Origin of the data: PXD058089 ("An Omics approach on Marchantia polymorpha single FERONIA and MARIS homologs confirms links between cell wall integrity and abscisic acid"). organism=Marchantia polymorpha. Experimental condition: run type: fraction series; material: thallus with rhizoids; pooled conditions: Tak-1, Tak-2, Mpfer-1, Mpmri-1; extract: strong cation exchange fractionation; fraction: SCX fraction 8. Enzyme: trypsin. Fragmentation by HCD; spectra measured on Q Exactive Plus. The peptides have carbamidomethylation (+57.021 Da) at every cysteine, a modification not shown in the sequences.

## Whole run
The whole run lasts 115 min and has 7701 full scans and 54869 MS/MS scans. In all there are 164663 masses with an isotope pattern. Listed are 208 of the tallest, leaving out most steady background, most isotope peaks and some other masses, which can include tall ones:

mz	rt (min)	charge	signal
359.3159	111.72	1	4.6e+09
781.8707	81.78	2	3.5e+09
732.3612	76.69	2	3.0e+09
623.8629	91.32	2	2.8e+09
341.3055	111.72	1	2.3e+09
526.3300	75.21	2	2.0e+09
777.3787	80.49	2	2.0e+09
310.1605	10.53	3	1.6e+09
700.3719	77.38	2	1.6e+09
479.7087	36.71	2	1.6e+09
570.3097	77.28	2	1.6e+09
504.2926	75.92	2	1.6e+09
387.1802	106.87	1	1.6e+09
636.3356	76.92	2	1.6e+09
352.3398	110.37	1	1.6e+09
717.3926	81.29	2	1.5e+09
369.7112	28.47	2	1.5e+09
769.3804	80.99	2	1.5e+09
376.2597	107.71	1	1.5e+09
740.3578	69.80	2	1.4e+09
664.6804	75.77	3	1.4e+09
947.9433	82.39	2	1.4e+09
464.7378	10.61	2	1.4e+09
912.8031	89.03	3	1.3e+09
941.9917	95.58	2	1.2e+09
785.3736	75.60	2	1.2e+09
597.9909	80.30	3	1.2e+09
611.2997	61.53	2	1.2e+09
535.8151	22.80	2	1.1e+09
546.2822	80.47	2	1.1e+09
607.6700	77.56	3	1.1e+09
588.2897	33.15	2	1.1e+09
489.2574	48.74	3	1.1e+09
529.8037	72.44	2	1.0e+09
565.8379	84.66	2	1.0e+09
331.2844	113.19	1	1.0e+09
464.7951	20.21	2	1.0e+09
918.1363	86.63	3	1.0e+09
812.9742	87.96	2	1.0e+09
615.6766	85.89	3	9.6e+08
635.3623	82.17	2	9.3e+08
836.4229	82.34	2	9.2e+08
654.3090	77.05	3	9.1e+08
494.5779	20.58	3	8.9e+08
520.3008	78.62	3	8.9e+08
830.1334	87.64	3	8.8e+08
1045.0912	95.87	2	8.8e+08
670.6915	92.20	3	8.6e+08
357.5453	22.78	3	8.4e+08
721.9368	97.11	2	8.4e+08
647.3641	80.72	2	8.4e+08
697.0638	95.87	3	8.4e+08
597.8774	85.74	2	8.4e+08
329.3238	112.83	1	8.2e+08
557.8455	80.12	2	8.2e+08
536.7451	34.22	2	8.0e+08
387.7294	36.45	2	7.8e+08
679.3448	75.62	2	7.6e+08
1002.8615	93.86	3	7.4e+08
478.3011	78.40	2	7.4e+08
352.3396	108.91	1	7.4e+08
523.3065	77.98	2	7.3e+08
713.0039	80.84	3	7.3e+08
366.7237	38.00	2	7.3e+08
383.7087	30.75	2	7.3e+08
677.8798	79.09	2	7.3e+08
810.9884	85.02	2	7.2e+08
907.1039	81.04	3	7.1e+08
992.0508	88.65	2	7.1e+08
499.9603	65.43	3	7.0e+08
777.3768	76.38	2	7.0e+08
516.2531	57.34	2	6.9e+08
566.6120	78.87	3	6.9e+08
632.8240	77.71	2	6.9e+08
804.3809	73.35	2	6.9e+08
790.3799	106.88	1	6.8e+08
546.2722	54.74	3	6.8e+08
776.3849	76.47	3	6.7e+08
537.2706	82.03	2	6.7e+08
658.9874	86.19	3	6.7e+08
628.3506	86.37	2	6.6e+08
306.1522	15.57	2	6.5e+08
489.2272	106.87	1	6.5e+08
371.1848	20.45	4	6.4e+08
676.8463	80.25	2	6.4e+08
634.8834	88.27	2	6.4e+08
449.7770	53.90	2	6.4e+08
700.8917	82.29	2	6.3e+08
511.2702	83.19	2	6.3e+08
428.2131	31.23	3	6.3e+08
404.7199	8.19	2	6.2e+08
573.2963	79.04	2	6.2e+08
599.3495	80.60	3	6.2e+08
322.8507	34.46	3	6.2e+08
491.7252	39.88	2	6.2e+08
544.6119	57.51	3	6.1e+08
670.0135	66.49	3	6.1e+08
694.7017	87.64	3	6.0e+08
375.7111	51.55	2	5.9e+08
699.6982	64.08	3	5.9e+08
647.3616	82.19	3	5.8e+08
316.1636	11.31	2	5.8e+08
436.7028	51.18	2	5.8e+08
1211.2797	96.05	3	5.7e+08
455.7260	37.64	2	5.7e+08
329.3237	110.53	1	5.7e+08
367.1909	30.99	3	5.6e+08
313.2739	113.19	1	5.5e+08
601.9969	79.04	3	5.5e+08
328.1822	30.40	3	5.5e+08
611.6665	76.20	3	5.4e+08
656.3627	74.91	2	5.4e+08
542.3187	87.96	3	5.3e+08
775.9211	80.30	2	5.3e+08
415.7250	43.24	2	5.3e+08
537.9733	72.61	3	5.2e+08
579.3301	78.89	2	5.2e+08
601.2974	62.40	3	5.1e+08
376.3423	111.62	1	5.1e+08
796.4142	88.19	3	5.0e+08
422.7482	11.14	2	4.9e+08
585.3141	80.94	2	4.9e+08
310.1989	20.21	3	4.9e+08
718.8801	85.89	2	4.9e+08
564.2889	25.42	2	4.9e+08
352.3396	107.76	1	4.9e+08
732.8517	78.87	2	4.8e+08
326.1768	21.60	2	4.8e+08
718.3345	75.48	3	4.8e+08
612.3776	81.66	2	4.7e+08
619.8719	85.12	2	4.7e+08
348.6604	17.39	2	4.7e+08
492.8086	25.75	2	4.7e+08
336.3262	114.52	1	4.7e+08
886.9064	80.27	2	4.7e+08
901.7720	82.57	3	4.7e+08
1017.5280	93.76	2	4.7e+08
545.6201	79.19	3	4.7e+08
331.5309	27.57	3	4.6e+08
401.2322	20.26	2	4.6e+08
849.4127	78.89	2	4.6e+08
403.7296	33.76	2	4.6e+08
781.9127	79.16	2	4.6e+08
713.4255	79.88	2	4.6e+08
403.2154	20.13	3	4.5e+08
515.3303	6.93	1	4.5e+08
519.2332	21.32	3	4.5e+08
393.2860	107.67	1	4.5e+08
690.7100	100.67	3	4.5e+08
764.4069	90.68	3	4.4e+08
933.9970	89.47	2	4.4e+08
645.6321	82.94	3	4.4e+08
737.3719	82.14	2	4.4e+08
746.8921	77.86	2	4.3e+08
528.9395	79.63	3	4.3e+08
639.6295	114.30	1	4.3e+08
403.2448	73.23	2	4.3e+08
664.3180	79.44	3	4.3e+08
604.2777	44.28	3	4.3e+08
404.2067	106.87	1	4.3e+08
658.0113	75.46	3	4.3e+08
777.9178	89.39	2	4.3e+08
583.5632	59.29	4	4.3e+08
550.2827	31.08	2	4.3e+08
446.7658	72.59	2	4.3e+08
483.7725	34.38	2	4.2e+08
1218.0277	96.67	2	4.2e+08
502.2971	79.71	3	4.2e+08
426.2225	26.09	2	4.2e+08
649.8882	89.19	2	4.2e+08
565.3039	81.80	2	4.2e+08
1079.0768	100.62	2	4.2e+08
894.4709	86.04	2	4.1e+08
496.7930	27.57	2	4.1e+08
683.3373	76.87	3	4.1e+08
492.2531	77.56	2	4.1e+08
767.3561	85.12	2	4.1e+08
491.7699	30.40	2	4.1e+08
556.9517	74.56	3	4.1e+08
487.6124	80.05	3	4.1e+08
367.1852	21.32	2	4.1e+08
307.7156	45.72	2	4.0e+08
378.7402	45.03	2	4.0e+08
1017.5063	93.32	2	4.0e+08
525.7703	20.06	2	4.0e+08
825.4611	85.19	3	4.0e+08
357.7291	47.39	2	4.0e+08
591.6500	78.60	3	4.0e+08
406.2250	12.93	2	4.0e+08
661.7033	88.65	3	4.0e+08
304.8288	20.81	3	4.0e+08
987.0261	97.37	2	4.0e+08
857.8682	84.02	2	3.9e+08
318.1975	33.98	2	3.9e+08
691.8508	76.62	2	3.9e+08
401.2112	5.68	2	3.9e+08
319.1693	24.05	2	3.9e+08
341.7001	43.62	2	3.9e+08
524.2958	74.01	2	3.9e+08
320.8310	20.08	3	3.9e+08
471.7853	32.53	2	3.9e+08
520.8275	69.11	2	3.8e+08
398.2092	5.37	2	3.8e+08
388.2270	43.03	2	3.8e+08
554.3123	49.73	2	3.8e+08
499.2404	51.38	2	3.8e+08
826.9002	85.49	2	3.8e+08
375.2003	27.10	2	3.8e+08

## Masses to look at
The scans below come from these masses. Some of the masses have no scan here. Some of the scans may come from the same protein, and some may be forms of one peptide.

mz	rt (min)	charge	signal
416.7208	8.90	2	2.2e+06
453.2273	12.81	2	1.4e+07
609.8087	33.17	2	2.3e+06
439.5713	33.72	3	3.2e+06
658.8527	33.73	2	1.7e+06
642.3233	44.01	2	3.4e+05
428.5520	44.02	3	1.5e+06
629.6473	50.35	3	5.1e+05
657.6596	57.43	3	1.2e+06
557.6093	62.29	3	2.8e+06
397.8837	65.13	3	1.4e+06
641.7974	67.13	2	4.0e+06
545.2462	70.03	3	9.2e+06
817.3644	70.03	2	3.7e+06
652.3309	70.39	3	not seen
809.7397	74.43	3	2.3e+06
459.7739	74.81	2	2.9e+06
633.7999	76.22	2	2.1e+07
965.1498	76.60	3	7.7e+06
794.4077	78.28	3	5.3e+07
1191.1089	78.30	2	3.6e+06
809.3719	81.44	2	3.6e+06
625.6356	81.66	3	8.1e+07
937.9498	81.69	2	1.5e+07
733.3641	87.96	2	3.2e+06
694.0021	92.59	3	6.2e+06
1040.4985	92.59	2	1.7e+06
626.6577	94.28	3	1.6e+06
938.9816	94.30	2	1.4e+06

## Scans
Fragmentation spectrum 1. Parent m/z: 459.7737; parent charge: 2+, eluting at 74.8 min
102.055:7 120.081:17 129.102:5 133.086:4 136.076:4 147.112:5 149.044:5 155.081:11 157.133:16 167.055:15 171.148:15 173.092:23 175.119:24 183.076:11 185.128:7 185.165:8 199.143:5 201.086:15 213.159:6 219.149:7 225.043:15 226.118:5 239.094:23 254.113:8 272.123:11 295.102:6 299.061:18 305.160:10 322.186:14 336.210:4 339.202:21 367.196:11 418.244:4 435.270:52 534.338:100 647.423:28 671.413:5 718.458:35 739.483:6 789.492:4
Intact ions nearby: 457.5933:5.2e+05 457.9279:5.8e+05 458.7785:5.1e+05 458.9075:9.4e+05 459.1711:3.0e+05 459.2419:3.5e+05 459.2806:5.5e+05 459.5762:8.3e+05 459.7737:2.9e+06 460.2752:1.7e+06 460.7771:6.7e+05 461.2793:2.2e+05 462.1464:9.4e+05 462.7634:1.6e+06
Possible identities:
#1 EAAIVLFR, almost certain
From: Trafficking protein particle complex subunit 8 (Mp_6g07480, A0AAF6BPJ2)
Peak identities:
  534.338 y4
  435.270 y3
  718.458 y6
  647.423 y5
  175.119 y1
  173.092 a2
  120.081 immonium F
  157.133 int. AI-CO
  201.086 b2
  322.186 y2
  367.196 b4-H2O
  183.076 b2-H2O
  272.123 b3
  305.160 y2-NH3
  254.113 b3-H2O
  185.165 int. IV-CO
  102.055 a1
  185.128 int. AI
  213.159 int. IV
  789.492 y7
  418.244 y3-NH3

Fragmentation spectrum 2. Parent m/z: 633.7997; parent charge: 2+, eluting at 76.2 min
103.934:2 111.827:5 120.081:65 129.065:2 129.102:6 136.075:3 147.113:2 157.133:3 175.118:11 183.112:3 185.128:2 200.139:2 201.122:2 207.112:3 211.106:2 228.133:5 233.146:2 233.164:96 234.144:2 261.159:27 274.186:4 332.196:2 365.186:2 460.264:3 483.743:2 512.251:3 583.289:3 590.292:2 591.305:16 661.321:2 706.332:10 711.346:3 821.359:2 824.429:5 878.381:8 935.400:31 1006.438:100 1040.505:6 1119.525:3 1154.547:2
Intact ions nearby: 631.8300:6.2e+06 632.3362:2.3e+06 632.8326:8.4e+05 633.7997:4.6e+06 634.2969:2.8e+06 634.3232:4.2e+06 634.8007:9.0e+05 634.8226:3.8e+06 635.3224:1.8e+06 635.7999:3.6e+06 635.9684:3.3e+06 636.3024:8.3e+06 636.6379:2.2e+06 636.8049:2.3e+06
Possible identities:
#1 FIAGGDDMWVR, almost certain
From: Serine-threonine kinase receptor-associated protein (AXG93_868s1270, A0A176VK06)
Peak identities:
  1006.438 y9
  233.164 a2
  120.081 immonium F
  935.400 y8
  261.159 b2
  591.305 y4
  175.118 y1
  706.332 y5
  878.381 y7
  274.186 y2
  460.264 y3
  1119.525 y10
  157.133 int. IA-CO
  332.196 b3
  821.359 y6
  129.065 int. AG
  185.128 int. IA

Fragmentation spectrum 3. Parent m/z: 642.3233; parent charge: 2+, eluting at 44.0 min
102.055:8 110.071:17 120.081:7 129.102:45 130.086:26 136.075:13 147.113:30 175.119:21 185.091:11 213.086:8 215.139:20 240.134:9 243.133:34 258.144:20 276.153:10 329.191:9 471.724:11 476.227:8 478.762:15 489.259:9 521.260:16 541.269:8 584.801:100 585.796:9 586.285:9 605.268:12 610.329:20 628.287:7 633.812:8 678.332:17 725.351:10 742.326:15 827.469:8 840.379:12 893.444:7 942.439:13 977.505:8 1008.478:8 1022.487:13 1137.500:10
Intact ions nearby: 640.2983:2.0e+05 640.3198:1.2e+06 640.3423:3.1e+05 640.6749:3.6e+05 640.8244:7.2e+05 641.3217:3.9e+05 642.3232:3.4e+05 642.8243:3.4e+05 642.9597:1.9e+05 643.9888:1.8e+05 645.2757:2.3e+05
Possible identities:
#1 LEVSLHEM[+15.9949]PGR, almost certain
From: Trafficking protein particle complex subunit 8 (Mp_6g07480, A0AAF6BPJ2)
Peak identities:
  243.133 b2
  175.119 y1
  215.139 a2
  110.071 immonium H
  678.332 y6-CH4SO
  521.260 y9(2+)
  742.326 y6
  942.439 y8
  605.268 y5
  471.724 y8(2+)
  489.259 y9-CH4SO(2+)
  329.191 y3
  633.812 precursor-NH3(2+)
  541.269 y5-CH4SO
  977.505 y9-CH4SO
  102.055 immonium E
  476.227 y4

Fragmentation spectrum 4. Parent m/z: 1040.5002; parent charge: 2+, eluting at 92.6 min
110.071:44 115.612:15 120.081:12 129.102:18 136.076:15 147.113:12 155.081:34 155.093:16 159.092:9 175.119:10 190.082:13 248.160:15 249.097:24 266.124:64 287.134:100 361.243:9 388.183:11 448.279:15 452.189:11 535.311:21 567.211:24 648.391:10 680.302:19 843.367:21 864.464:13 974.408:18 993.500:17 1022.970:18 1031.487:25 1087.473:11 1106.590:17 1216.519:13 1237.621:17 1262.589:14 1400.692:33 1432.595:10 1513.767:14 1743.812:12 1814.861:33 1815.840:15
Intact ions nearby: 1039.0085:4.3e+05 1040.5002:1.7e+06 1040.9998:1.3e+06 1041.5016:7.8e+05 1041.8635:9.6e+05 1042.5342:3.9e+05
Possible identities:
#1 HQADDIYMLESEISSLTK, almost certain
From: Ubiquitin-conjugating enzyme E2C-binding protein (AXG93_3036s1390, A0A176W8R7)
Peak identities:
  266.124 b2
  110.071 immonium H
  1814.861 y16
  1400.692 y12
  1031.487 precursor-H2O(2+)
  249.097 b2-NH3
  567.211 b5
  535.311 y5
  843.367 b7
  680.302 b6
  129.102 y1-H2O
  974.408 b8
  1106.590 y10
  1237.621 y11
  993.500 y9
  1815.840 b16-NH3
  448.279 y4
  248.160 y2
  136.076 immonium Y
  1513.767 y13
  864.464 y8
  1216.519 b10
  1743.812 y15
  147.113 y1
  452.189 b4
  1087.473 b9
  648.391 y6
  1432.595 b12
  361.243 y3

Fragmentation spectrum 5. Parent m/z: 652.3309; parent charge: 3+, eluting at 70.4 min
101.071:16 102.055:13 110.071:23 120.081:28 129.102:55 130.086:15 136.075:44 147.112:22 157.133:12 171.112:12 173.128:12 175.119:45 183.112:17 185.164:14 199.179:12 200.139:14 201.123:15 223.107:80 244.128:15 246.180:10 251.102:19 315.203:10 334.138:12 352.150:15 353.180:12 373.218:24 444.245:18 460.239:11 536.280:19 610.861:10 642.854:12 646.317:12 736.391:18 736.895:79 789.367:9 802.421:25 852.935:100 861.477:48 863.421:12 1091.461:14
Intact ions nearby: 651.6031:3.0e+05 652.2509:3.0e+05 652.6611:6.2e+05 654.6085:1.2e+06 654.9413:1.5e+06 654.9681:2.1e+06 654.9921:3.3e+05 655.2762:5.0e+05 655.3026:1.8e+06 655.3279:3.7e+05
Possible identities:
#1 SYTMPRPVESASLYPTR, highly likely
From: Serine-threonine kinase receptor-associated protein (AXG93_868s1270, A0A176VK06)
Peak identities:
  852.935 y15(2+)
  223.107 a2
  736.895 y13(2+)
  175.119 y1
  136.075 immonium Y
  802.421 y14(2+)
  373.218 y3
  536.280 y4
  251.102 b2
  736.391 y6
  183.112 int. SL-H2O
  352.150 b3
  201.123 int. SL
  102.055 immonium E
  334.138 b3-H2O
  646.317 precursor-H2O(3+)
  173.128 int. SL-CO

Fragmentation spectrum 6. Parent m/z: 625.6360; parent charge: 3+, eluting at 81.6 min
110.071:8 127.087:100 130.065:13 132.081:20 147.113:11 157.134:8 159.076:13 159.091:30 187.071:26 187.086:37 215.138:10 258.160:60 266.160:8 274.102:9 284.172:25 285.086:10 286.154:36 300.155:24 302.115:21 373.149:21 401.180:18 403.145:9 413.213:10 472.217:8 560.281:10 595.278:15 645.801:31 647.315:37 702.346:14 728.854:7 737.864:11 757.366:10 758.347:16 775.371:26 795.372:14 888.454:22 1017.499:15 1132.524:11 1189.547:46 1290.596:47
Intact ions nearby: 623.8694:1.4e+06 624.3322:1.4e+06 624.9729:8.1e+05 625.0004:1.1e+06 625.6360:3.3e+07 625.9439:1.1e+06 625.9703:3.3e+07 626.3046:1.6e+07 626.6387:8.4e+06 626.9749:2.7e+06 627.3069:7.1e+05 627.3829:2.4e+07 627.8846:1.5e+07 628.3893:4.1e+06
Possible identities:
#1 VWDALTGDELQSFEHK, almost certain
From: Serine-threonine kinase receptor-associated protein (AXG93_868s1270, A0A176VK06)
Peak identities:
  258.160 a2
  1290.596 y11
  1189.547 y10
  647.315 y5
  286.154 b2
  645.801 y11(2+)
  159.091 immonium W
  187.071 int. DA
  775.371 y6
  284.172 y2
  300.155 int. DAL
  888.454 y7
  302.115 int. WD
  373.149 int. WDA
  401.180 b3
  758.347 y6-NH3
  1017.499 y8
  595.278 y10(2+)
  795.372 y14(2+)
  702.346 y12(2+)
  159.076 int. TG
  147.113 y1
  737.864 y13(2+)
  1132.524 y9
  560.281 y4
  215.138 int. LT
  757.366 y6-H2O
  413.213 y3
  274.102 int. TGD
  403.145 int. TGDE
  266.160 y2-H2O
  110.071 immonium H
  472.217 b4
  728.854 y13-H2O(2+)

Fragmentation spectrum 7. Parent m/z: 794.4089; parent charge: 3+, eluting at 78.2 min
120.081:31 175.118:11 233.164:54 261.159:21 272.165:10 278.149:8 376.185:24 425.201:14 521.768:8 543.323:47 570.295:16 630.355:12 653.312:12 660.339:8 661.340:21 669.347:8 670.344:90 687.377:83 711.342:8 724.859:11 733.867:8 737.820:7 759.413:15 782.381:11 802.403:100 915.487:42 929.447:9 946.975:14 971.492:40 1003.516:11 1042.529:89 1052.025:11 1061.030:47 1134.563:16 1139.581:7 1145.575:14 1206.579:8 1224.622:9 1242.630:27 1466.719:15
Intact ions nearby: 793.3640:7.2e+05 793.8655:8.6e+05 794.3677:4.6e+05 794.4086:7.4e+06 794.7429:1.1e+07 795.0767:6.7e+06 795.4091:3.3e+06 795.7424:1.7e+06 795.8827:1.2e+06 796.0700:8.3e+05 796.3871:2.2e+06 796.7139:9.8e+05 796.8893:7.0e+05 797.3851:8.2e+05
Possible identities:
#1 IFDLNRPDAPPTEIDGSPGTIR, almost certain
From: Serine-threonine kinase receptor-associated protein (AXG93_868s1270, A0A176VK06)
Peak identities:
  802.403 y8
  670.344 y13(2+)
  1042.529 b9
  687.377 y7
  233.164 a2
  543.323 y5
  1061.030 y20(2+)
  915.487 y9
  971.492 b8
  120.081 immonium F
  1242.630 y12
  376.185 b3
  261.159 b2
  661.340 y13-H2O(2+)
  570.295 b10(2+)
  1134.563 y21(2+)
  759.413 b6
  1466.719 b13
  1145.575 y11
  946.975 y18(2+)
  425.201 int. PPTE
  653.312 int. PPTEID
  630.355 y6
  724.859 b13-H2O(2+)
  1003.516 y19(2+)
  1052.025 y20-H2O(2+)
  175.118 y1
  272.165 y5(2+)
  1224.622 y12-H2O
  521.768 b9(2+)
  733.867 b13(2+)
  669.347 b12(2+)
  660.339 b12-H2O(2+)
  1139.581 b10

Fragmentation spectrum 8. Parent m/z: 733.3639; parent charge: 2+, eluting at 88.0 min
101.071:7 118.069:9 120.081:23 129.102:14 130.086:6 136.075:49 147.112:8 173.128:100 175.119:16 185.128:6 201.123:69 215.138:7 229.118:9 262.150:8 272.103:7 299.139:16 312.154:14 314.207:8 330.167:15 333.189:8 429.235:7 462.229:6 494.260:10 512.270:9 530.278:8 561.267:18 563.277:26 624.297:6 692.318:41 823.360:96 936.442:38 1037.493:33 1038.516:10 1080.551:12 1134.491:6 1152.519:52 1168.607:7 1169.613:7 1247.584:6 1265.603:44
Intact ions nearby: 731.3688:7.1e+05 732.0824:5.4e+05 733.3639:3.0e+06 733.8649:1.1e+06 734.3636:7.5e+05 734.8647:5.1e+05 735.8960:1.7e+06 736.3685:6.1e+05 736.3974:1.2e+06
Possible identities:
#1 SILDTLMETEASR, almost certain
From: Terpene synthase (Mp_4g05010, A0AAF6B6H9)
Peak identities:
  173.128 a2
  823.360 y7
  201.123 b2
  1152.519 y10
  1265.603 y11
  692.318 y6
  936.442 y8
  1037.493 y9
  563.277 y5
  175.119 y1
  330.167 int. LDT
  312.154 int. LDT-H2O
  512.270 b5-H2O
  229.118 int. LD
  530.278 b5
  314.207 b3
  333.189 y3
  262.150 y2
  429.235 b4
  215.138 int. TL
  624.297 y11-H2O(2+)
  1247.584 y11-H2O
  462.229 y4

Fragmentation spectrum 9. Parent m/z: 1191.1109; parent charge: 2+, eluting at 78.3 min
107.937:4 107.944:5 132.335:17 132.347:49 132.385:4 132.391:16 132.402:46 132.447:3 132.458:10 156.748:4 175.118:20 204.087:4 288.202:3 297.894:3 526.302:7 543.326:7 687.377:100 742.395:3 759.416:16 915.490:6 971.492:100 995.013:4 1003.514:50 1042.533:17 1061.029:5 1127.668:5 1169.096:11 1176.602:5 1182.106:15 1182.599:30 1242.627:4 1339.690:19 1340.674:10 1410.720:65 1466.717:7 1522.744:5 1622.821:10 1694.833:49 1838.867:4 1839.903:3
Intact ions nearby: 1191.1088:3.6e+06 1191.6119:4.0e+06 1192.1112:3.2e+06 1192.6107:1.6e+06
The same neutral mass as scan 7, in a different charge state and at about the same time. Recurring here: scan 7's b13, y1, y5, y7, y9, y12, y19(2+) and y20(2+).
Possible identities:
#1 IFDLNRPDAPPTEIDGSPGTIR, almost certain
From: Serine-threonine kinase receptor-associated protein (AXG93_868s1270, A0A176VK06)
Peak identities:
  687.377 y7
  971.492 b8
  1410.720 y14
  1003.514 y19(2+)
  1694.833 b15
  1182.599 precursor-NH3(2+)
  175.118 y1
  1339.690 y13
  1042.533 b9
  759.416 b6
  1182.106 precursor-H2O(2+)
  543.326 y5
  526.302 y5-NH3
  1466.717 b13
  915.490 y9
  1061.029 y20(2+)
  1838.867 b17
  1242.627 y12
  995.013 y19-NH3(2+)
  288.202 y2
  742.395 b6-NH3

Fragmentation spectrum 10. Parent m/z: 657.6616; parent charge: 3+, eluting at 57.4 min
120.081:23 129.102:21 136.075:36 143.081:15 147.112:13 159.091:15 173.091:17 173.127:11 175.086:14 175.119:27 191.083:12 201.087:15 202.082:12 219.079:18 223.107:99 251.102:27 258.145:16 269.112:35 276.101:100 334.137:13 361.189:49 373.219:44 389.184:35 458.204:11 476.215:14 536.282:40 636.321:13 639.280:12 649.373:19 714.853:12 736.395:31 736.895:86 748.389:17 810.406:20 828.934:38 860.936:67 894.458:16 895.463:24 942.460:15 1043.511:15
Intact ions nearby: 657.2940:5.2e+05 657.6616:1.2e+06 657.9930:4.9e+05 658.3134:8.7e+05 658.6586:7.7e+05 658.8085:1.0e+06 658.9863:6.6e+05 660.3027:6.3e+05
Relative to scan 5, the neutral mass is about 15.99 Da heavier. The peaks in common include scan 5's b2, y1, y3, y4, y6 and y13(2+). Moved by the same mass, divided by the ion's charge: that scan's y14(2+) to 810.406, y15(2+) to 860.936.
Possible identities:
#1 SYTM[+15.9949]PRPVESASLYPTR, almost certain
From: Serine-threonine kinase receptor-associated protein (AXG93_868s1270, A0A176VK06)
Peak identities:
  223.107 a2
  736.895 y13(2+)
  860.936 y15(2+)
  373.219 y3
  536.282 y4
  828.934 y15-CH4SO(2+)
  136.075 immonium Y
  736.395 y6
  175.119 y1
  251.102 b2
  810.406 y14(2+)
  649.373 y5
  894.458 y8
  942.460 y16(2+)
  636.321 precursor-CH4SO(3+)
  334.137 b3-H2O

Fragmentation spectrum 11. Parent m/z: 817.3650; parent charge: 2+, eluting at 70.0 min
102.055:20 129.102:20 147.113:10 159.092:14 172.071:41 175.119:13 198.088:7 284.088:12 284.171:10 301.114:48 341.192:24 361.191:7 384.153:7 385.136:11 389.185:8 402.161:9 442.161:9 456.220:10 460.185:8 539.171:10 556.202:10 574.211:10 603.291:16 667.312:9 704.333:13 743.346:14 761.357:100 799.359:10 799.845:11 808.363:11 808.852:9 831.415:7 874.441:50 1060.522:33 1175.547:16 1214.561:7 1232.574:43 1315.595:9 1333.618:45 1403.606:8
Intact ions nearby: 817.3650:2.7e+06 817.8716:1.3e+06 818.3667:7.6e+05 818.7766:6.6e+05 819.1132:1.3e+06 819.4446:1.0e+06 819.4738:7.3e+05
Possible identities:
#1 NGETGDWIGTFDGHK, almost certain
From: Serine-threonine kinase receptor-associated protein (AXG93_868s1270, A0A176VK06)
Peak identities:
  761.357 y7
  874.441 y8
  301.114 b3
  1333.618 y12
  1232.574 y11
  172.071 b2
  1060.522 y9
  341.192 y3
  102.055 immonium E
  129.102 y1-H2O
  603.291 y5
  1175.547 y10
  743.346 y7-H2O
  159.092 immonium W
  704.333 y6
  284.088 b3-NH3
  385.136 b4-NH3
  808.363 precursor-H2O(2+)
  574.211 b6
  284.171 y2
  556.202 b6-H2O
  456.220 y4
  147.113 y1
  1315.595 y12-H2O
  808.852 precursor-NH3(2+)
  442.161 b5-NH3
  402.161 b4
  667.312 y12(2+)
  460.185 int. TGDW
  384.153 b4-H2O
  1214.561 y11-H2O

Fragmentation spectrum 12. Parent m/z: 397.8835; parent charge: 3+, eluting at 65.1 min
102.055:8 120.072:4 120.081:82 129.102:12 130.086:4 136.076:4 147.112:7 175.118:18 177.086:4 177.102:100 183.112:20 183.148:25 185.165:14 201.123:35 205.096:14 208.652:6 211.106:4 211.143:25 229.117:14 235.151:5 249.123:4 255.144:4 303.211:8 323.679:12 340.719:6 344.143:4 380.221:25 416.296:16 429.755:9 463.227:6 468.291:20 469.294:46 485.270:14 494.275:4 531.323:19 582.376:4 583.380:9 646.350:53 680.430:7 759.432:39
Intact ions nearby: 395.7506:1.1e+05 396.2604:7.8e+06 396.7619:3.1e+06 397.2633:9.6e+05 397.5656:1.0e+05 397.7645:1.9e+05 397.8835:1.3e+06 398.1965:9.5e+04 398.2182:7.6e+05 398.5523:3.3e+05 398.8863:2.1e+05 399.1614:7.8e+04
Possible identities:
#1 GFEVIDDIKR, almost certain
From: Plant heme peroxidase family profile domain-containing protein (AXG93_4877s1210, A0A176WBP2)
Peak identities:
  177.102 a2
  120.081 immonium F
  646.350 y5
  759.432 y6
  201.123 int. EV-CO
  380.221 y6(2+)
  531.323 y4
  175.118 y1
  416.296 y3
  485.270 y8-H2O(2+)
  205.096 b2
  229.117 int. EV
  323.679 y5(2+)
  429.755 y7(2+)
  102.055 immonium E
  303.211 y2
  208.652 y3(2+)
  494.275 y8(2+)
  344.143 int. IDD
  211.106 int. EV-H2O

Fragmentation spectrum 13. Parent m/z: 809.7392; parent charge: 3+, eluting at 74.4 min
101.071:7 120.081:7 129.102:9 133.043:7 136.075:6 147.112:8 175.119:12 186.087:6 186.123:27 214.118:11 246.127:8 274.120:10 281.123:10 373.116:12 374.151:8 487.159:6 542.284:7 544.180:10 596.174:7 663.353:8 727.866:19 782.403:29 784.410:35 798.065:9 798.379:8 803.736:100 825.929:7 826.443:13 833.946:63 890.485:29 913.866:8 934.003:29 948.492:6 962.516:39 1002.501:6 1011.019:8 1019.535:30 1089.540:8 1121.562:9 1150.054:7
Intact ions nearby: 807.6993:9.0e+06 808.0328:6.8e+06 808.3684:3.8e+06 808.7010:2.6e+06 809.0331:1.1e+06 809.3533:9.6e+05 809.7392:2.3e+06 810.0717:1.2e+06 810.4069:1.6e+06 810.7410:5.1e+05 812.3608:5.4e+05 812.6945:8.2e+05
Possible identities:
#1 QGGM[+15.9949]NGSIVLELERPENQGLNR, almost certain
From: L-ascorbate peroxidase (AXG93_4698s1350, A0A176VHU4)
Peak identities:
  803.736 precursor-H2O(3+)
  833.946 y14(2+)
  962.516 y17(2+)
  784.410 y13(2+)
  1019.535 y18(2+)
  934.003 y16(2+)
  890.485 y15(2+)
  727.866 y12(2+)
  373.116 b4-NH3
  175.119 y1
  544.180 b6-NH3
  1121.562 y20(2+)
  663.353 y11(2+)
  1011.019 y18-NH3(2+)
  542.284 y9(2+)
  101.071 a1
  487.159 b5-NH3
  186.087 b2

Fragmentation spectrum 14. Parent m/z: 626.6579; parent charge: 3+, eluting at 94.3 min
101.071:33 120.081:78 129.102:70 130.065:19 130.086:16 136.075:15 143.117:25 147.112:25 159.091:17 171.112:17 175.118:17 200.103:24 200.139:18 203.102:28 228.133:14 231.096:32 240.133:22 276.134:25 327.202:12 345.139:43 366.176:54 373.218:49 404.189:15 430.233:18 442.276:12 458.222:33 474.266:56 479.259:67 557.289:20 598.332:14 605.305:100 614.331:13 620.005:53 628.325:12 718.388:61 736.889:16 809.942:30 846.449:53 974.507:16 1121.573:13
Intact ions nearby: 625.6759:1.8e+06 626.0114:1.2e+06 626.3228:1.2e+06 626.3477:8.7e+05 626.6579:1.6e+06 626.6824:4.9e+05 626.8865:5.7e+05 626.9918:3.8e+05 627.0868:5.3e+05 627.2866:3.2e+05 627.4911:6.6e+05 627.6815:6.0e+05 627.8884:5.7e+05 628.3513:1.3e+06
Possible identities:
#1 TENLVAQFQQLMTPTR with an M+1 precursor, almost certain
From: Ubiquitin-conjugating enzyme E2C-binding protein (AXG93_3036s1390, A0A176W8R7)
Peak identities:
  605.305 y5
  120.081 immonium F
  718.388 y6
  474.266 y4
  846.449 y7
  373.218 y3
  345.139 b3
  458.222 b4
  101.071 immonium Q
  231.096 b2
  203.102 a2
  276.134 int. QF
  143.117 int. VA-CO
  200.103 int. AQ
  557.289 b5
  200.139 int. NL-CO
  175.118 y1
  171.112 int. VA
  974.507 y8
  404.189 int. QFQ
  228.133 int. NL
  1121.573 y9
  327.202 int. NLV
  628.325 b6

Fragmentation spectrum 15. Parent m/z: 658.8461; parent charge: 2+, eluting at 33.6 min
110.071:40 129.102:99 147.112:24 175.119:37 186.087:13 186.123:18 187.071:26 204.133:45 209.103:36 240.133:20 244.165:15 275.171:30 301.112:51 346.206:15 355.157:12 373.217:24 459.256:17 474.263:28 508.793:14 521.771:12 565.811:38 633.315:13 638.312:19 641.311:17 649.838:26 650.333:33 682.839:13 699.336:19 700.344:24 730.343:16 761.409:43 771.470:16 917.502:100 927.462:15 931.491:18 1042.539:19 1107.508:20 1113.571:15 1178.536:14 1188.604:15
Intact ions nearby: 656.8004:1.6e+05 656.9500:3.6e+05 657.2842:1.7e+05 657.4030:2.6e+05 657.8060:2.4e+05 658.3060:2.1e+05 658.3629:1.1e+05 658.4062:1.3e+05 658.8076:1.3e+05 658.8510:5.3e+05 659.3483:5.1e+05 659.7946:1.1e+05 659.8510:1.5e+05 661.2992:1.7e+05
Possible identities:
#1 GENVGVKEELSR, highly likely
From: Ubiquitin-conjugating enzyme E2C-binding protein (AXG93_3036s1390, A0A176W8R7)
Peak identities:
  917.502 y8
  301.112 b3
  761.409 y6
  565.811 y10(2+)
  175.119 y1
  650.333 precursor-NH3(2+)
  649.838 precursor-H2O(2+)
  187.071 b2
  459.256 y8(2+)
  1113.571 y10-NH3
  508.793 y9(2+)
  633.315 y5

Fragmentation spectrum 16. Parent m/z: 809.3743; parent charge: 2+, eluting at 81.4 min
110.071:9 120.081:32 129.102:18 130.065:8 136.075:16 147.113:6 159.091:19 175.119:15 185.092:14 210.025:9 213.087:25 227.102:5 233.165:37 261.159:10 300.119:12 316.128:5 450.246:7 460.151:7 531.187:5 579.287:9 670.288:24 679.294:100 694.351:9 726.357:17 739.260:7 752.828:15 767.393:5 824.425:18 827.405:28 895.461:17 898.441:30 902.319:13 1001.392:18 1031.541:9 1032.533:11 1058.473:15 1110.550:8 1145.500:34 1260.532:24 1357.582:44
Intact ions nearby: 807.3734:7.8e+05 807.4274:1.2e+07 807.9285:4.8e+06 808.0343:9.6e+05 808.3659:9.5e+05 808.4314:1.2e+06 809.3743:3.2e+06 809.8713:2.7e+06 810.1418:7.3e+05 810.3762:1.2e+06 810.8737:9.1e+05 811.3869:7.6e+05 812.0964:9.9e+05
Possible identities:
#1 LFPDSCATFEQFR, almost certain
From: Ubiquitin-conjugating enzyme E2C-binding protein (AXG93_3036s1390, A0A176W8R7)
Peak identities:
  679.294 y11(2+)
  1357.582 y11
  233.165 a2
  1145.500 y9
  120.081 immonium F
  898.441 y7
  827.405 y6
  213.087 int. PD
  1260.532 y10
  670.288 y11-H2O(2+)
  726.357 y5
  752.828 y12(2+)
  1058.473 y8
  175.119 y1
  185.092 int. PD-CO
  300.119 int. PDS
  261.159 b2
  579.287 y4
  460.151 int. PDSC
  450.246 y3
  531.187 int. PDSCA

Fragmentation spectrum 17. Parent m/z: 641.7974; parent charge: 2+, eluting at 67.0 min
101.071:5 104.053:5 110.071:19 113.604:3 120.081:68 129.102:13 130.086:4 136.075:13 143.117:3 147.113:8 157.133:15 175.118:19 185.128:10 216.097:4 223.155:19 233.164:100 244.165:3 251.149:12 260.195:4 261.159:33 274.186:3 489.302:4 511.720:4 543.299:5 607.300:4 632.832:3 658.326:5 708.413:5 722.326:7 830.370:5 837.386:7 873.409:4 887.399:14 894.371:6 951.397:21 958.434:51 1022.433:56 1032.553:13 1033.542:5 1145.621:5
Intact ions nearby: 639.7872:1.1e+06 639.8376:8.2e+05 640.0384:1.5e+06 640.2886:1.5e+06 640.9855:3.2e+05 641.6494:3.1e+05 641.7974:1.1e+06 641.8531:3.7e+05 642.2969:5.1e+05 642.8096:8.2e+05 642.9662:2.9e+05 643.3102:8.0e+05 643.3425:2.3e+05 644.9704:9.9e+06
Relative to scan 2, this peptide measures about 16.00 Da heavier. The peaks in common include scan 2's b2, y1 and y2. Moved by the same mass: that scan's y4 to 607.300, y5 to 722.326, y7 to 894.371, y8 to 951.397, y9 to 1022.433.
Possible identities:
#1 FIAGGDDM[+15.9949]WVR, almost certain
From: Serine-threonine kinase receptor-associated protein (AXG93_868s1270, A0A176VK06)
Peak identities:
  233.164 a2
  120.081 immonium F
  1022.433 y9
  958.434 y9-CH4SO
  261.159 b2
  951.397 y8
  175.118 y1
  157.133 int. IA-CO
  887.399 y8-CH4SO
  185.128 int. IA
  722.326 y5
  894.371 y7
  104.053 immonium M
  543.299 y4-CH4SO
  658.326 y5-CH4SO
  511.720 y9(2+)
  607.300 y4
  274.186 y2

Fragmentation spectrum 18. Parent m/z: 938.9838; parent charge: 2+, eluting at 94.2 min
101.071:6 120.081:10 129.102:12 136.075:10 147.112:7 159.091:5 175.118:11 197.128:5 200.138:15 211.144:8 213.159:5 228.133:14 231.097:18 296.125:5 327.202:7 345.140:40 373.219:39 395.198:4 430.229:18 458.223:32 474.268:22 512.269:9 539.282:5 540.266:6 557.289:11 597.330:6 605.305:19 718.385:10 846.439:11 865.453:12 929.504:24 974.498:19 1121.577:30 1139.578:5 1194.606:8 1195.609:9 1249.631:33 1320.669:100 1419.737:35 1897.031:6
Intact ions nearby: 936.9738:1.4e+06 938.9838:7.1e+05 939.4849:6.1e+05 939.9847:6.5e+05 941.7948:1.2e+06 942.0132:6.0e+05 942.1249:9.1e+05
Possible identities:
#1 TENLVAQFQQLMTPTR, almost certain
From: Ubiquitin-conjugating enzyme E2C-binding protein (AXG93_3036s1390, A0A176W8R7)
Peak identities:
  1320.669 y11
  345.140 b3
  373.219 y3
  1419.737 y12
  1249.631 y10
  458.223 b4
  1121.577 y9
  474.268 y4
  974.498 y8
  605.305 y5
  231.097 b2
  430.229 a4
  200.138 int. NL-CO
  228.133 int. NL
  175.118 y1
  557.289 b5
  846.439 y7
  718.385 y6
  120.081 immonium F
  327.202 int. NLV
  540.266 b5-NH3
  101.071 immonium Q
  213.159 int. LV
  539.282 b5-H2O

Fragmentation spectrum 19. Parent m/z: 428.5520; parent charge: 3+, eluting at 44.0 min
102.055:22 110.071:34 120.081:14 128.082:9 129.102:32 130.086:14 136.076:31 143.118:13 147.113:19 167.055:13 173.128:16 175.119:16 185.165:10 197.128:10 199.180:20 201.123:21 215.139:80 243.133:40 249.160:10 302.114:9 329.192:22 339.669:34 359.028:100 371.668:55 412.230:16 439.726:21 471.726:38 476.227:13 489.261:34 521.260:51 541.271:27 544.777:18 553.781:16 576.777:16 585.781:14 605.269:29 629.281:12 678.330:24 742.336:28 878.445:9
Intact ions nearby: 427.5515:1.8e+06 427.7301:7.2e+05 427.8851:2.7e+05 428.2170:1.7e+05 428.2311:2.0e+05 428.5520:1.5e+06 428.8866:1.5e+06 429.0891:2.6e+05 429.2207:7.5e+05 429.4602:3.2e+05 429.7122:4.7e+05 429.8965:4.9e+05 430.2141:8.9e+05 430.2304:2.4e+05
Same neutral mass as scan 3, at another charge and at about the same time. Recurring here: scan 3's b2, y1, y3, y4, y5, y8(2+) and y9(2+).
Possible identities:
#1 LEVSLHEM[+15.9949]PGR, almost certain
From: Trafficking protein particle complex subunit 8 (Mp_6g07480, A0AAF6BPJ2)
Peak identities:
  215.139 a2
  371.668 y6(2+)
  521.260 y9(2+)
  243.133 b2
  471.726 y8(2+)
  489.261 y9-CH4SO(2+)
  339.669 y6-CH4SO(2+)
  110.071 immonium H
  605.269 y5
  541.271 y5-CH4SO
  678.330 y6-CH4SO
  102.055 immonium E
  329.192 y3
  201.123 int. SL
  439.726 y8-CH4SO(2+)
  412.230 y4-CH4SO
  576.777 y10-H2O(2+)
  553.781 y10-CH4SO(2+)
  173.128 int. SL-CO
  175.119 y1
  585.781 y10(2+)
  476.227 y4
  878.445 y8-CH4SO
  302.114 int. M[+15.9949]PG

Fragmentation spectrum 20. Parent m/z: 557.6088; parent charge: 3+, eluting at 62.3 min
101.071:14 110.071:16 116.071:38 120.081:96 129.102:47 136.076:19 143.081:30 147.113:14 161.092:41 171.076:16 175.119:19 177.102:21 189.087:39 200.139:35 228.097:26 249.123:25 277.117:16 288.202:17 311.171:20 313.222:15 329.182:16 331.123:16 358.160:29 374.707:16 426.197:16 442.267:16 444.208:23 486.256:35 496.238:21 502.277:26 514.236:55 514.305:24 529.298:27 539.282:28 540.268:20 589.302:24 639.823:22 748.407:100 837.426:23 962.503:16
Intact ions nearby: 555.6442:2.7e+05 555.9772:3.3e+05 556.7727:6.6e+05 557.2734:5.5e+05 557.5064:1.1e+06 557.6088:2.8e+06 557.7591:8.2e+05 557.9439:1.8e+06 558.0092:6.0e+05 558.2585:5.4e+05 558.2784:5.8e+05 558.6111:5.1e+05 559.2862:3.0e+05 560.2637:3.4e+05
Possible identities:
#1 STGFTSQDVPHPELR, almost certain
From: MHD domain-containing protein (AXG93_812s1230, A0A176VXX2)
Peak identities:
  748.407 y6
  120.081 immonium F
  161.092 a2
  189.087 b2
  228.097 b3-H2O
  249.123 int. FT
  589.302 y10(2+)
  639.823 y11(2+)
  175.119 y1
  288.202 y2
  331.123 int. SQD
  110.071 immonium H
  171.076 b2-H2O
  374.707 y6(2+)
  962.503 y8
  101.071 immonium Q

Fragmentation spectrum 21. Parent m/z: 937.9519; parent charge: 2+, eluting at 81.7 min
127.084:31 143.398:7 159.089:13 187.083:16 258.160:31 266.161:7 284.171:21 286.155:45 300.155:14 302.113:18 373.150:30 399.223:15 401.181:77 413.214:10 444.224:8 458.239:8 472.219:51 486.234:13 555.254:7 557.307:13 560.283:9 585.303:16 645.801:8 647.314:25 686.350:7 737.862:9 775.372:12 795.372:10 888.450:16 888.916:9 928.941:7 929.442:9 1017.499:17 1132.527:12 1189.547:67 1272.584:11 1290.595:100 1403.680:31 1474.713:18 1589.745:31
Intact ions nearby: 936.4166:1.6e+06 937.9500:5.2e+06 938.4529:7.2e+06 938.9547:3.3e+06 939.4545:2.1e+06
Same neutral mass as scan 6, in a different charge state and at about the same time. The peaks in common include that scan's y7, y8, y9, y10, y11, y11(2+), y13(2+) and y14(2+).
Possible identities:
#1 VWDALTGDELQSFEHK, almost certain
From: Serine-threonine kinase receptor-associated protein (AXG93_868s1270, A0A176VK06)
Peak identities:
  1290.595 y11
  401.181 b3
  1189.547 y10
  472.219 b4
  286.155 b2
  1589.745 y14
  258.160 a2
  1403.680 y12
  373.150 int. WDA
  647.314 y5
  284.171 y2
  302.113 int. WD
  1474.713 y13
  1017.499 y8
  888.450 y7
  585.303 b5
  300.155 int. DAL
  486.234 int. WDAL
  557.307 a5
  1132.527 y9
  775.372 y6
  1272.584 y11-H2O
  795.372 y14(2+)
  413.214 y3
  929.442 precursor-NH3(2+)
  560.283 y4
  737.862 y13(2+)
  645.801 y11(2+)
  444.224 a4
  266.161 y2-H2O
  686.350 b6
  928.941 precursor-H2O(2+)

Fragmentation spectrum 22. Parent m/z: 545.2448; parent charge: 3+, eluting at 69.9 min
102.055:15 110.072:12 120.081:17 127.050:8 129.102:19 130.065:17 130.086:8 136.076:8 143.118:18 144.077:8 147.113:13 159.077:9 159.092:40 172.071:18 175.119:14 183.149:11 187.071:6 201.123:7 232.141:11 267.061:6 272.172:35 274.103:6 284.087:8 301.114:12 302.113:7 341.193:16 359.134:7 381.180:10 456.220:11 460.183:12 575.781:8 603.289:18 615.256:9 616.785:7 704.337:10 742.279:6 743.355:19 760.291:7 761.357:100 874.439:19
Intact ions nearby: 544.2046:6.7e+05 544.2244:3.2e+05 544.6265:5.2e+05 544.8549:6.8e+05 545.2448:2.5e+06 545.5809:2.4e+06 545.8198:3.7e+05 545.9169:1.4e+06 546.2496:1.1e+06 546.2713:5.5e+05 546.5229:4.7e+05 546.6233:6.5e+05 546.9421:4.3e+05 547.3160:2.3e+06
Same neutral mass as scan 11, in a different charge state and at about the same time. Shared peaks include scan 11's b3, y1, y3, y4, y5, y6, y7 and y8.
Possible identities:
#1 NGETGDWIGTFDGHK, almost certain
From: Serine-threonine kinase receptor-associated protein (AXG93_868s1270, A0A176VK06)
Peak identities:
  761.357 y7
  159.092 immonium W
  874.439 y8
  129.102 y1-H2O
  603.289 y5
  172.071 b2
  120.081 immonium F
  341.193 y3
  102.055 immonium E
  147.113 y1
  110.072 immonium H
  460.183 int. TGDW
  301.114 b3
  456.220 y4
  704.337 y6
  381.180 y7(2+)
  159.077 int. TG
  144.077 a2
  284.087 b3-NH3
  130.086 y1-NH3
  359.134 int. GDW
  302.113 int. DW
  760.291 b7
  616.785 y11(2+)
  187.071 int. GE
  742.279 b7-H2O
  274.103 int. TGD

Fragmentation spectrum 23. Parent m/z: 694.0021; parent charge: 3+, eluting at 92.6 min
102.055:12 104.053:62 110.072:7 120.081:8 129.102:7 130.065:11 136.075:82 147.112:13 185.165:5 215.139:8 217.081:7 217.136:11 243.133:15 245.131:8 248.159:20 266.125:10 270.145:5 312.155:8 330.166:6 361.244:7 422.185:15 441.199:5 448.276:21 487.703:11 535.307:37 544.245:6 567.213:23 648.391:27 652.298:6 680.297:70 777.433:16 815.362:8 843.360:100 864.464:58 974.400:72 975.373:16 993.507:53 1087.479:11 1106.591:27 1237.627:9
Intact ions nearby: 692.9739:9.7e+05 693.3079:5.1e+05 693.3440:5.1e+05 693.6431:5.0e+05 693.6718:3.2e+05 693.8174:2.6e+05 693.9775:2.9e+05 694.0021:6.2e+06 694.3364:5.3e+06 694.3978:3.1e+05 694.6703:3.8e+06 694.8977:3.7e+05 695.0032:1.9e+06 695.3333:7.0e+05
The same neutral mass as scan 4, at another charge and at about the same time. Shared peaks include scan 4's y3, y4, y5, y6, y8, y9, y10 and y11.
Possible identities:
#1 HQADDIYMLESEISSLTK, almost certain
From: Ubiquitin-conjugating enzyme E2C-binding protein (AXG93_3036s1390, A0A176W8R7)
Peak identities:
  843.360 b7
  136.075 immonium Y
  974.400 b8
  680.297 b6
  104.053 immonium M
  864.464 y8
  993.507 y9
  535.307 y5
  648.391 y6
  1106.591 y10
  567.213 b5
  448.276 y4
  248.159 y2
  777.433 y7
  422.185 b7(2+)
  243.133 int. LE
  147.112 y1
  102.055 immonium E
  487.703 b8(2+)
  217.136 int. ML-CO
  1087.479 b9
  266.125 b2
  1237.627 y11
  215.139 int. LT
  245.131 int. ML
  815.362 a7
  312.155 int. LES-H2O
  129.102 y1-H2O
  217.081 int. ES
  361.244 y3
  110.072 immonium H
  544.245 b9(2+)
  330.166 int. LES

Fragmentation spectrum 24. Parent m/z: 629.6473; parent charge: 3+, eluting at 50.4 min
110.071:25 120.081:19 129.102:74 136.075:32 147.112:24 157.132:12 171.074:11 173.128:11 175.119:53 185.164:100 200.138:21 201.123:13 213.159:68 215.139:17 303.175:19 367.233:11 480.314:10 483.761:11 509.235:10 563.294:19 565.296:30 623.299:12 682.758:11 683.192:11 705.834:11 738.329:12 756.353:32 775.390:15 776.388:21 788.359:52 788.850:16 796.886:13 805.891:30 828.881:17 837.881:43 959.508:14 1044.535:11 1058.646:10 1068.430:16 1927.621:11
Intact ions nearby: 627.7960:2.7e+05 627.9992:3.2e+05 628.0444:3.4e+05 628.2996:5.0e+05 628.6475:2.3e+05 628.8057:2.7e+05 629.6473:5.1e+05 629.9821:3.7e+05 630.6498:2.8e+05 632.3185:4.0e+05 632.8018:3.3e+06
Possible identities:
#1 LVVTGGDHSM[+15.9949]VETIEQR, highly likely
From: Ubiquitin-conjugating enzyme E2C-binding protein (AXG93_3036s1390, A0A176W8R7)
Peak identities:
  185.164 a2
  213.159 b2
  175.119 y1
  788.359 y14(2+)
  837.881 y15(2+)
  756.353 y14-CH4SO(2+)
  805.891 y15-CH4SO(2+)
  110.071 immonium H
  303.175 y2
  215.139 int. TI
  828.881 y15-H2O(2+)
  775.390 y6
  201.123 int. VT
  623.299 y10(2+)
  173.128 int. VT-CO

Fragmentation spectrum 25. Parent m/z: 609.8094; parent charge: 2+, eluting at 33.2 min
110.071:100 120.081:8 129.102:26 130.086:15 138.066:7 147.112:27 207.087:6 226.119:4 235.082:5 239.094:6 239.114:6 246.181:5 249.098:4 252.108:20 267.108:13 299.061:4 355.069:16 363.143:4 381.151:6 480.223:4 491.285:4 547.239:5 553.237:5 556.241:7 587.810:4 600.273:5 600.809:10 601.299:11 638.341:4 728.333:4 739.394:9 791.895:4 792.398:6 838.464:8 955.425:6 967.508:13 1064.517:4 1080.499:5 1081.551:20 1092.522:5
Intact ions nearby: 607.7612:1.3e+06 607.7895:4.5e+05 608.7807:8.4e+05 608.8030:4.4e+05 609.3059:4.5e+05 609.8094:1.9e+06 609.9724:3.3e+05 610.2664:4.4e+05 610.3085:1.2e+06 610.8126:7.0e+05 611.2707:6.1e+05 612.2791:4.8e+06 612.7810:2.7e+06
Possible identities:
#1 HNEVTFSGTVK, almost certain
From: MHD domain-containing protein (AXG93_812s1230, A0A176VXX2)
Peak identities:
  110.071 immonium H
  147.112 y1
  129.102 y1-H2O
  252.108 b2
  1081.551 y10
  130.086 y1-NH3
  967.508 y9
  601.299 precursor-NH3(2+)
  600.809 precursor-H2O(2+)
  739.394 y7
  838.464 y8
  120.081 immonium F
  381.151 b3
  955.425 b9-H2O
  246.181 y2
  235.082 b2-NH3
  491.285 y5
  480.223 b4
  728.333 b6
  363.143 b3-H2O
  1064.517 y10-NH3

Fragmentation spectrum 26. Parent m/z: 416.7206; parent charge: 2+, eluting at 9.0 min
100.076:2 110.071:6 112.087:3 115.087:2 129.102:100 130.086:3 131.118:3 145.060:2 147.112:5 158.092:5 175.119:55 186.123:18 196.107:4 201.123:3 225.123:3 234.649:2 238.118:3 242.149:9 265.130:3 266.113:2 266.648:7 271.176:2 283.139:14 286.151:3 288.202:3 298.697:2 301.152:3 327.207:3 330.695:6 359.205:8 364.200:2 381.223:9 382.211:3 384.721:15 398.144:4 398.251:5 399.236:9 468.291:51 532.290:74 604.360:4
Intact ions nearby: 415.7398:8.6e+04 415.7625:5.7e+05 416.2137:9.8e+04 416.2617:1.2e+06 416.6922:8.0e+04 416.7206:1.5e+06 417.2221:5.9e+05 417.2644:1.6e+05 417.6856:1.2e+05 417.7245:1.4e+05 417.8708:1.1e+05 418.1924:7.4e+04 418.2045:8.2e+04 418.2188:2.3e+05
Possible identities:
#1 DGKPM[+15.9949]LR, almost certain
From: Serine-threonine kinase receptor-associated protein (AXG93_868s1270, A0A176VK06)
Peak identities:
  532.290 y4
  175.119 y1
  468.291 y4-CH4SO
  384.721 precursor-CH4SO(2+)
  283.139 b3-H2O
  359.205 y6(2+)
  266.648 y4(2+)
  330.695 y5(2+)
  158.092 y1-NH3
  112.087 immonium R-NH3
  288.202 y2
  301.152 b3
  327.207 y6-CH4SO(2+)
  298.697 y5-CH4SO(2+)
  271.176 y2-NH3
  145.060 a2
  234.649 y4-CH4SO(2+)

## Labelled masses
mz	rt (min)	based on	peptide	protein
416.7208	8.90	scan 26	DGKPM[+15.9949]LR	Serine-threonine kinase receptor-associated protein (A0A176VK06)
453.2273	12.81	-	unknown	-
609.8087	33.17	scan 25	HNEVTFSGTVK	MHD domain-containing protein (A0A176VXX2)
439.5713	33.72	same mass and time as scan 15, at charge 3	GENVGVKEELSR	Ubiquitin-conjugating enzyme E2C-binding protein (A0A176W8R7)
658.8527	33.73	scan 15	GENVGVKEELSR	Ubiquitin-conjugating enzyme E2C-binding protein (A0A176W8R7)
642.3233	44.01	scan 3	LEVSLHEM[+15.9949]PGR	Trafficking protein particle complex subunit 8 (A0AAF6BPJ2)
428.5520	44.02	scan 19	LEVSLHEM[+15.9949]PGR	Trafficking protein particle complex subunit 8 (A0AAF6BPJ2)
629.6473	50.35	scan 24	LVVTGGDHSM[+15.9949]VETIEQR	Ubiquitin-conjugating enzyme E2C-binding protein (A0A176W8R7)
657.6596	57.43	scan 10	SYTM[+15.9949]PRPVESASLYPTR	Serine-threonine kinase receptor-associated protein (A0A176VK06)
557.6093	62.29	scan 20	STGFTSQDVPHPELR	MHD domain-containing protein (A0A176VXX2)
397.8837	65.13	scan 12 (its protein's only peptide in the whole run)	GFEVIDDIKR	Plant heme peroxidase family profile domain-containing protein (A0A176WBP2) (rests on one peptide)
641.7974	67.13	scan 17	FIAGGDDM[+15.9949]WVR	Serine-threonine kinase receptor-associated protein (A0A176VK06)
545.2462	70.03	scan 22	NGETGDWIGTFDGHK	Serine-threonine kinase receptor-associated protein (A0A176VK06)
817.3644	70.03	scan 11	NGETGDWIGTFDGHK	Serine-threonine kinase receptor-associated protein (A0A176VK06)
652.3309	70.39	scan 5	SYTMPRPVESASLYPTR	Serine-threonine kinase receptor-associated protein (A0A176VK06)
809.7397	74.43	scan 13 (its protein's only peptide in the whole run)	QGGM[+15.9949]NGSIVLELERPENQGLNR	L-ascorbate peroxidase (A0A176VHU4) (rests on one peptide)
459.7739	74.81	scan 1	EAAIVLFR	Trafficking protein particle complex subunit 8 (A0AAF6BPJ2)
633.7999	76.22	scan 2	FIAGGDDMWVR	Serine-threonine kinase receptor-associated protein (A0A176VK06)
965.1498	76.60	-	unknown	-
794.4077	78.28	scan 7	IFDLNRPDAPPTEIDGSPGTIR	Serine-threonine kinase receptor-associated protein (A0A176VK06)
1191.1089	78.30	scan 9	IFDLNRPDAPPTEIDGSPGTIR	Serine-threonine kinase receptor-associated protein (A0A176VK06)
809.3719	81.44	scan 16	LFPDSCATFEQFR	Ubiquitin-conjugating enzyme E2C-binding protein (A0A176W8R7)
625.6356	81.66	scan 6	VWDALTGDELQSFEHK	Serine-threonine kinase receptor-associated protein (A0A176VK06)
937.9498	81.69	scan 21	VWDALTGDELQSFEHK	Serine-threonine kinase receptor-associated protein (A0A176VK06)
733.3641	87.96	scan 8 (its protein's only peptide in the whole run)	SILDTLMETEASR	Terpene synthase (A0AAF6B6H9) (rests on one peptide)
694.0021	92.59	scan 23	HQADDIYMLESEISSLTK	Ubiquitin-conjugating enzyme E2C-binding protein (A0A176W8R7)
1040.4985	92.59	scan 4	HQADDIYMLESEISSLTK	Ubiquitin-conjugating enzyme E2C-binding protein (A0A176W8R7)
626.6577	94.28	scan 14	TENLVAQFQQLMTPTR with an M+1 precursor	Ubiquitin-conjugating enzyme E2C-binding protein (A0A176W8R7)
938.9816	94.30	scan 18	TENLVAQFQQLMTPTR	Ubiquitin-conjugating enzyme E2C-binding protein (A0A176W8R7)

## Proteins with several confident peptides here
- Scans 1, 3 and 19: 2 peptides of Trafficking protein particle complex subunit 8 (Mp_6g07480, A0AAF6BPJ2). These scans cover residues 455-462 and 820-830 of its 1428 residues.
- Scans 2, 5, 6, 7, 9, 10, 11, 17, 21, 22 and 26: 6 peptides of Serine-threonine kinase receptor-associated protein (AXG93_868s1270, A0A176VK06). These scans cover residues 40-61, 87-102, 128-149, 223-239 and 242-252 of its 342 residues.
- Scans 4, 14, 15, 16, 18, 23 and 24: 5 peptides of Ubiquitin-conjugating enzyme E2C-binding protein (AXG93_3036s1390, A0A176W8R7). These scans cover residues 221-236, 271-282, 350-366, 591-608 and 616-628 of its 634 residues.
- Scans 20 and 25: 2 peptides of MHD domain-containing protein (AXG93_812s1230, A0A176VXX2). These scans cover residues 300-314 and 507-517 of its 589 residues.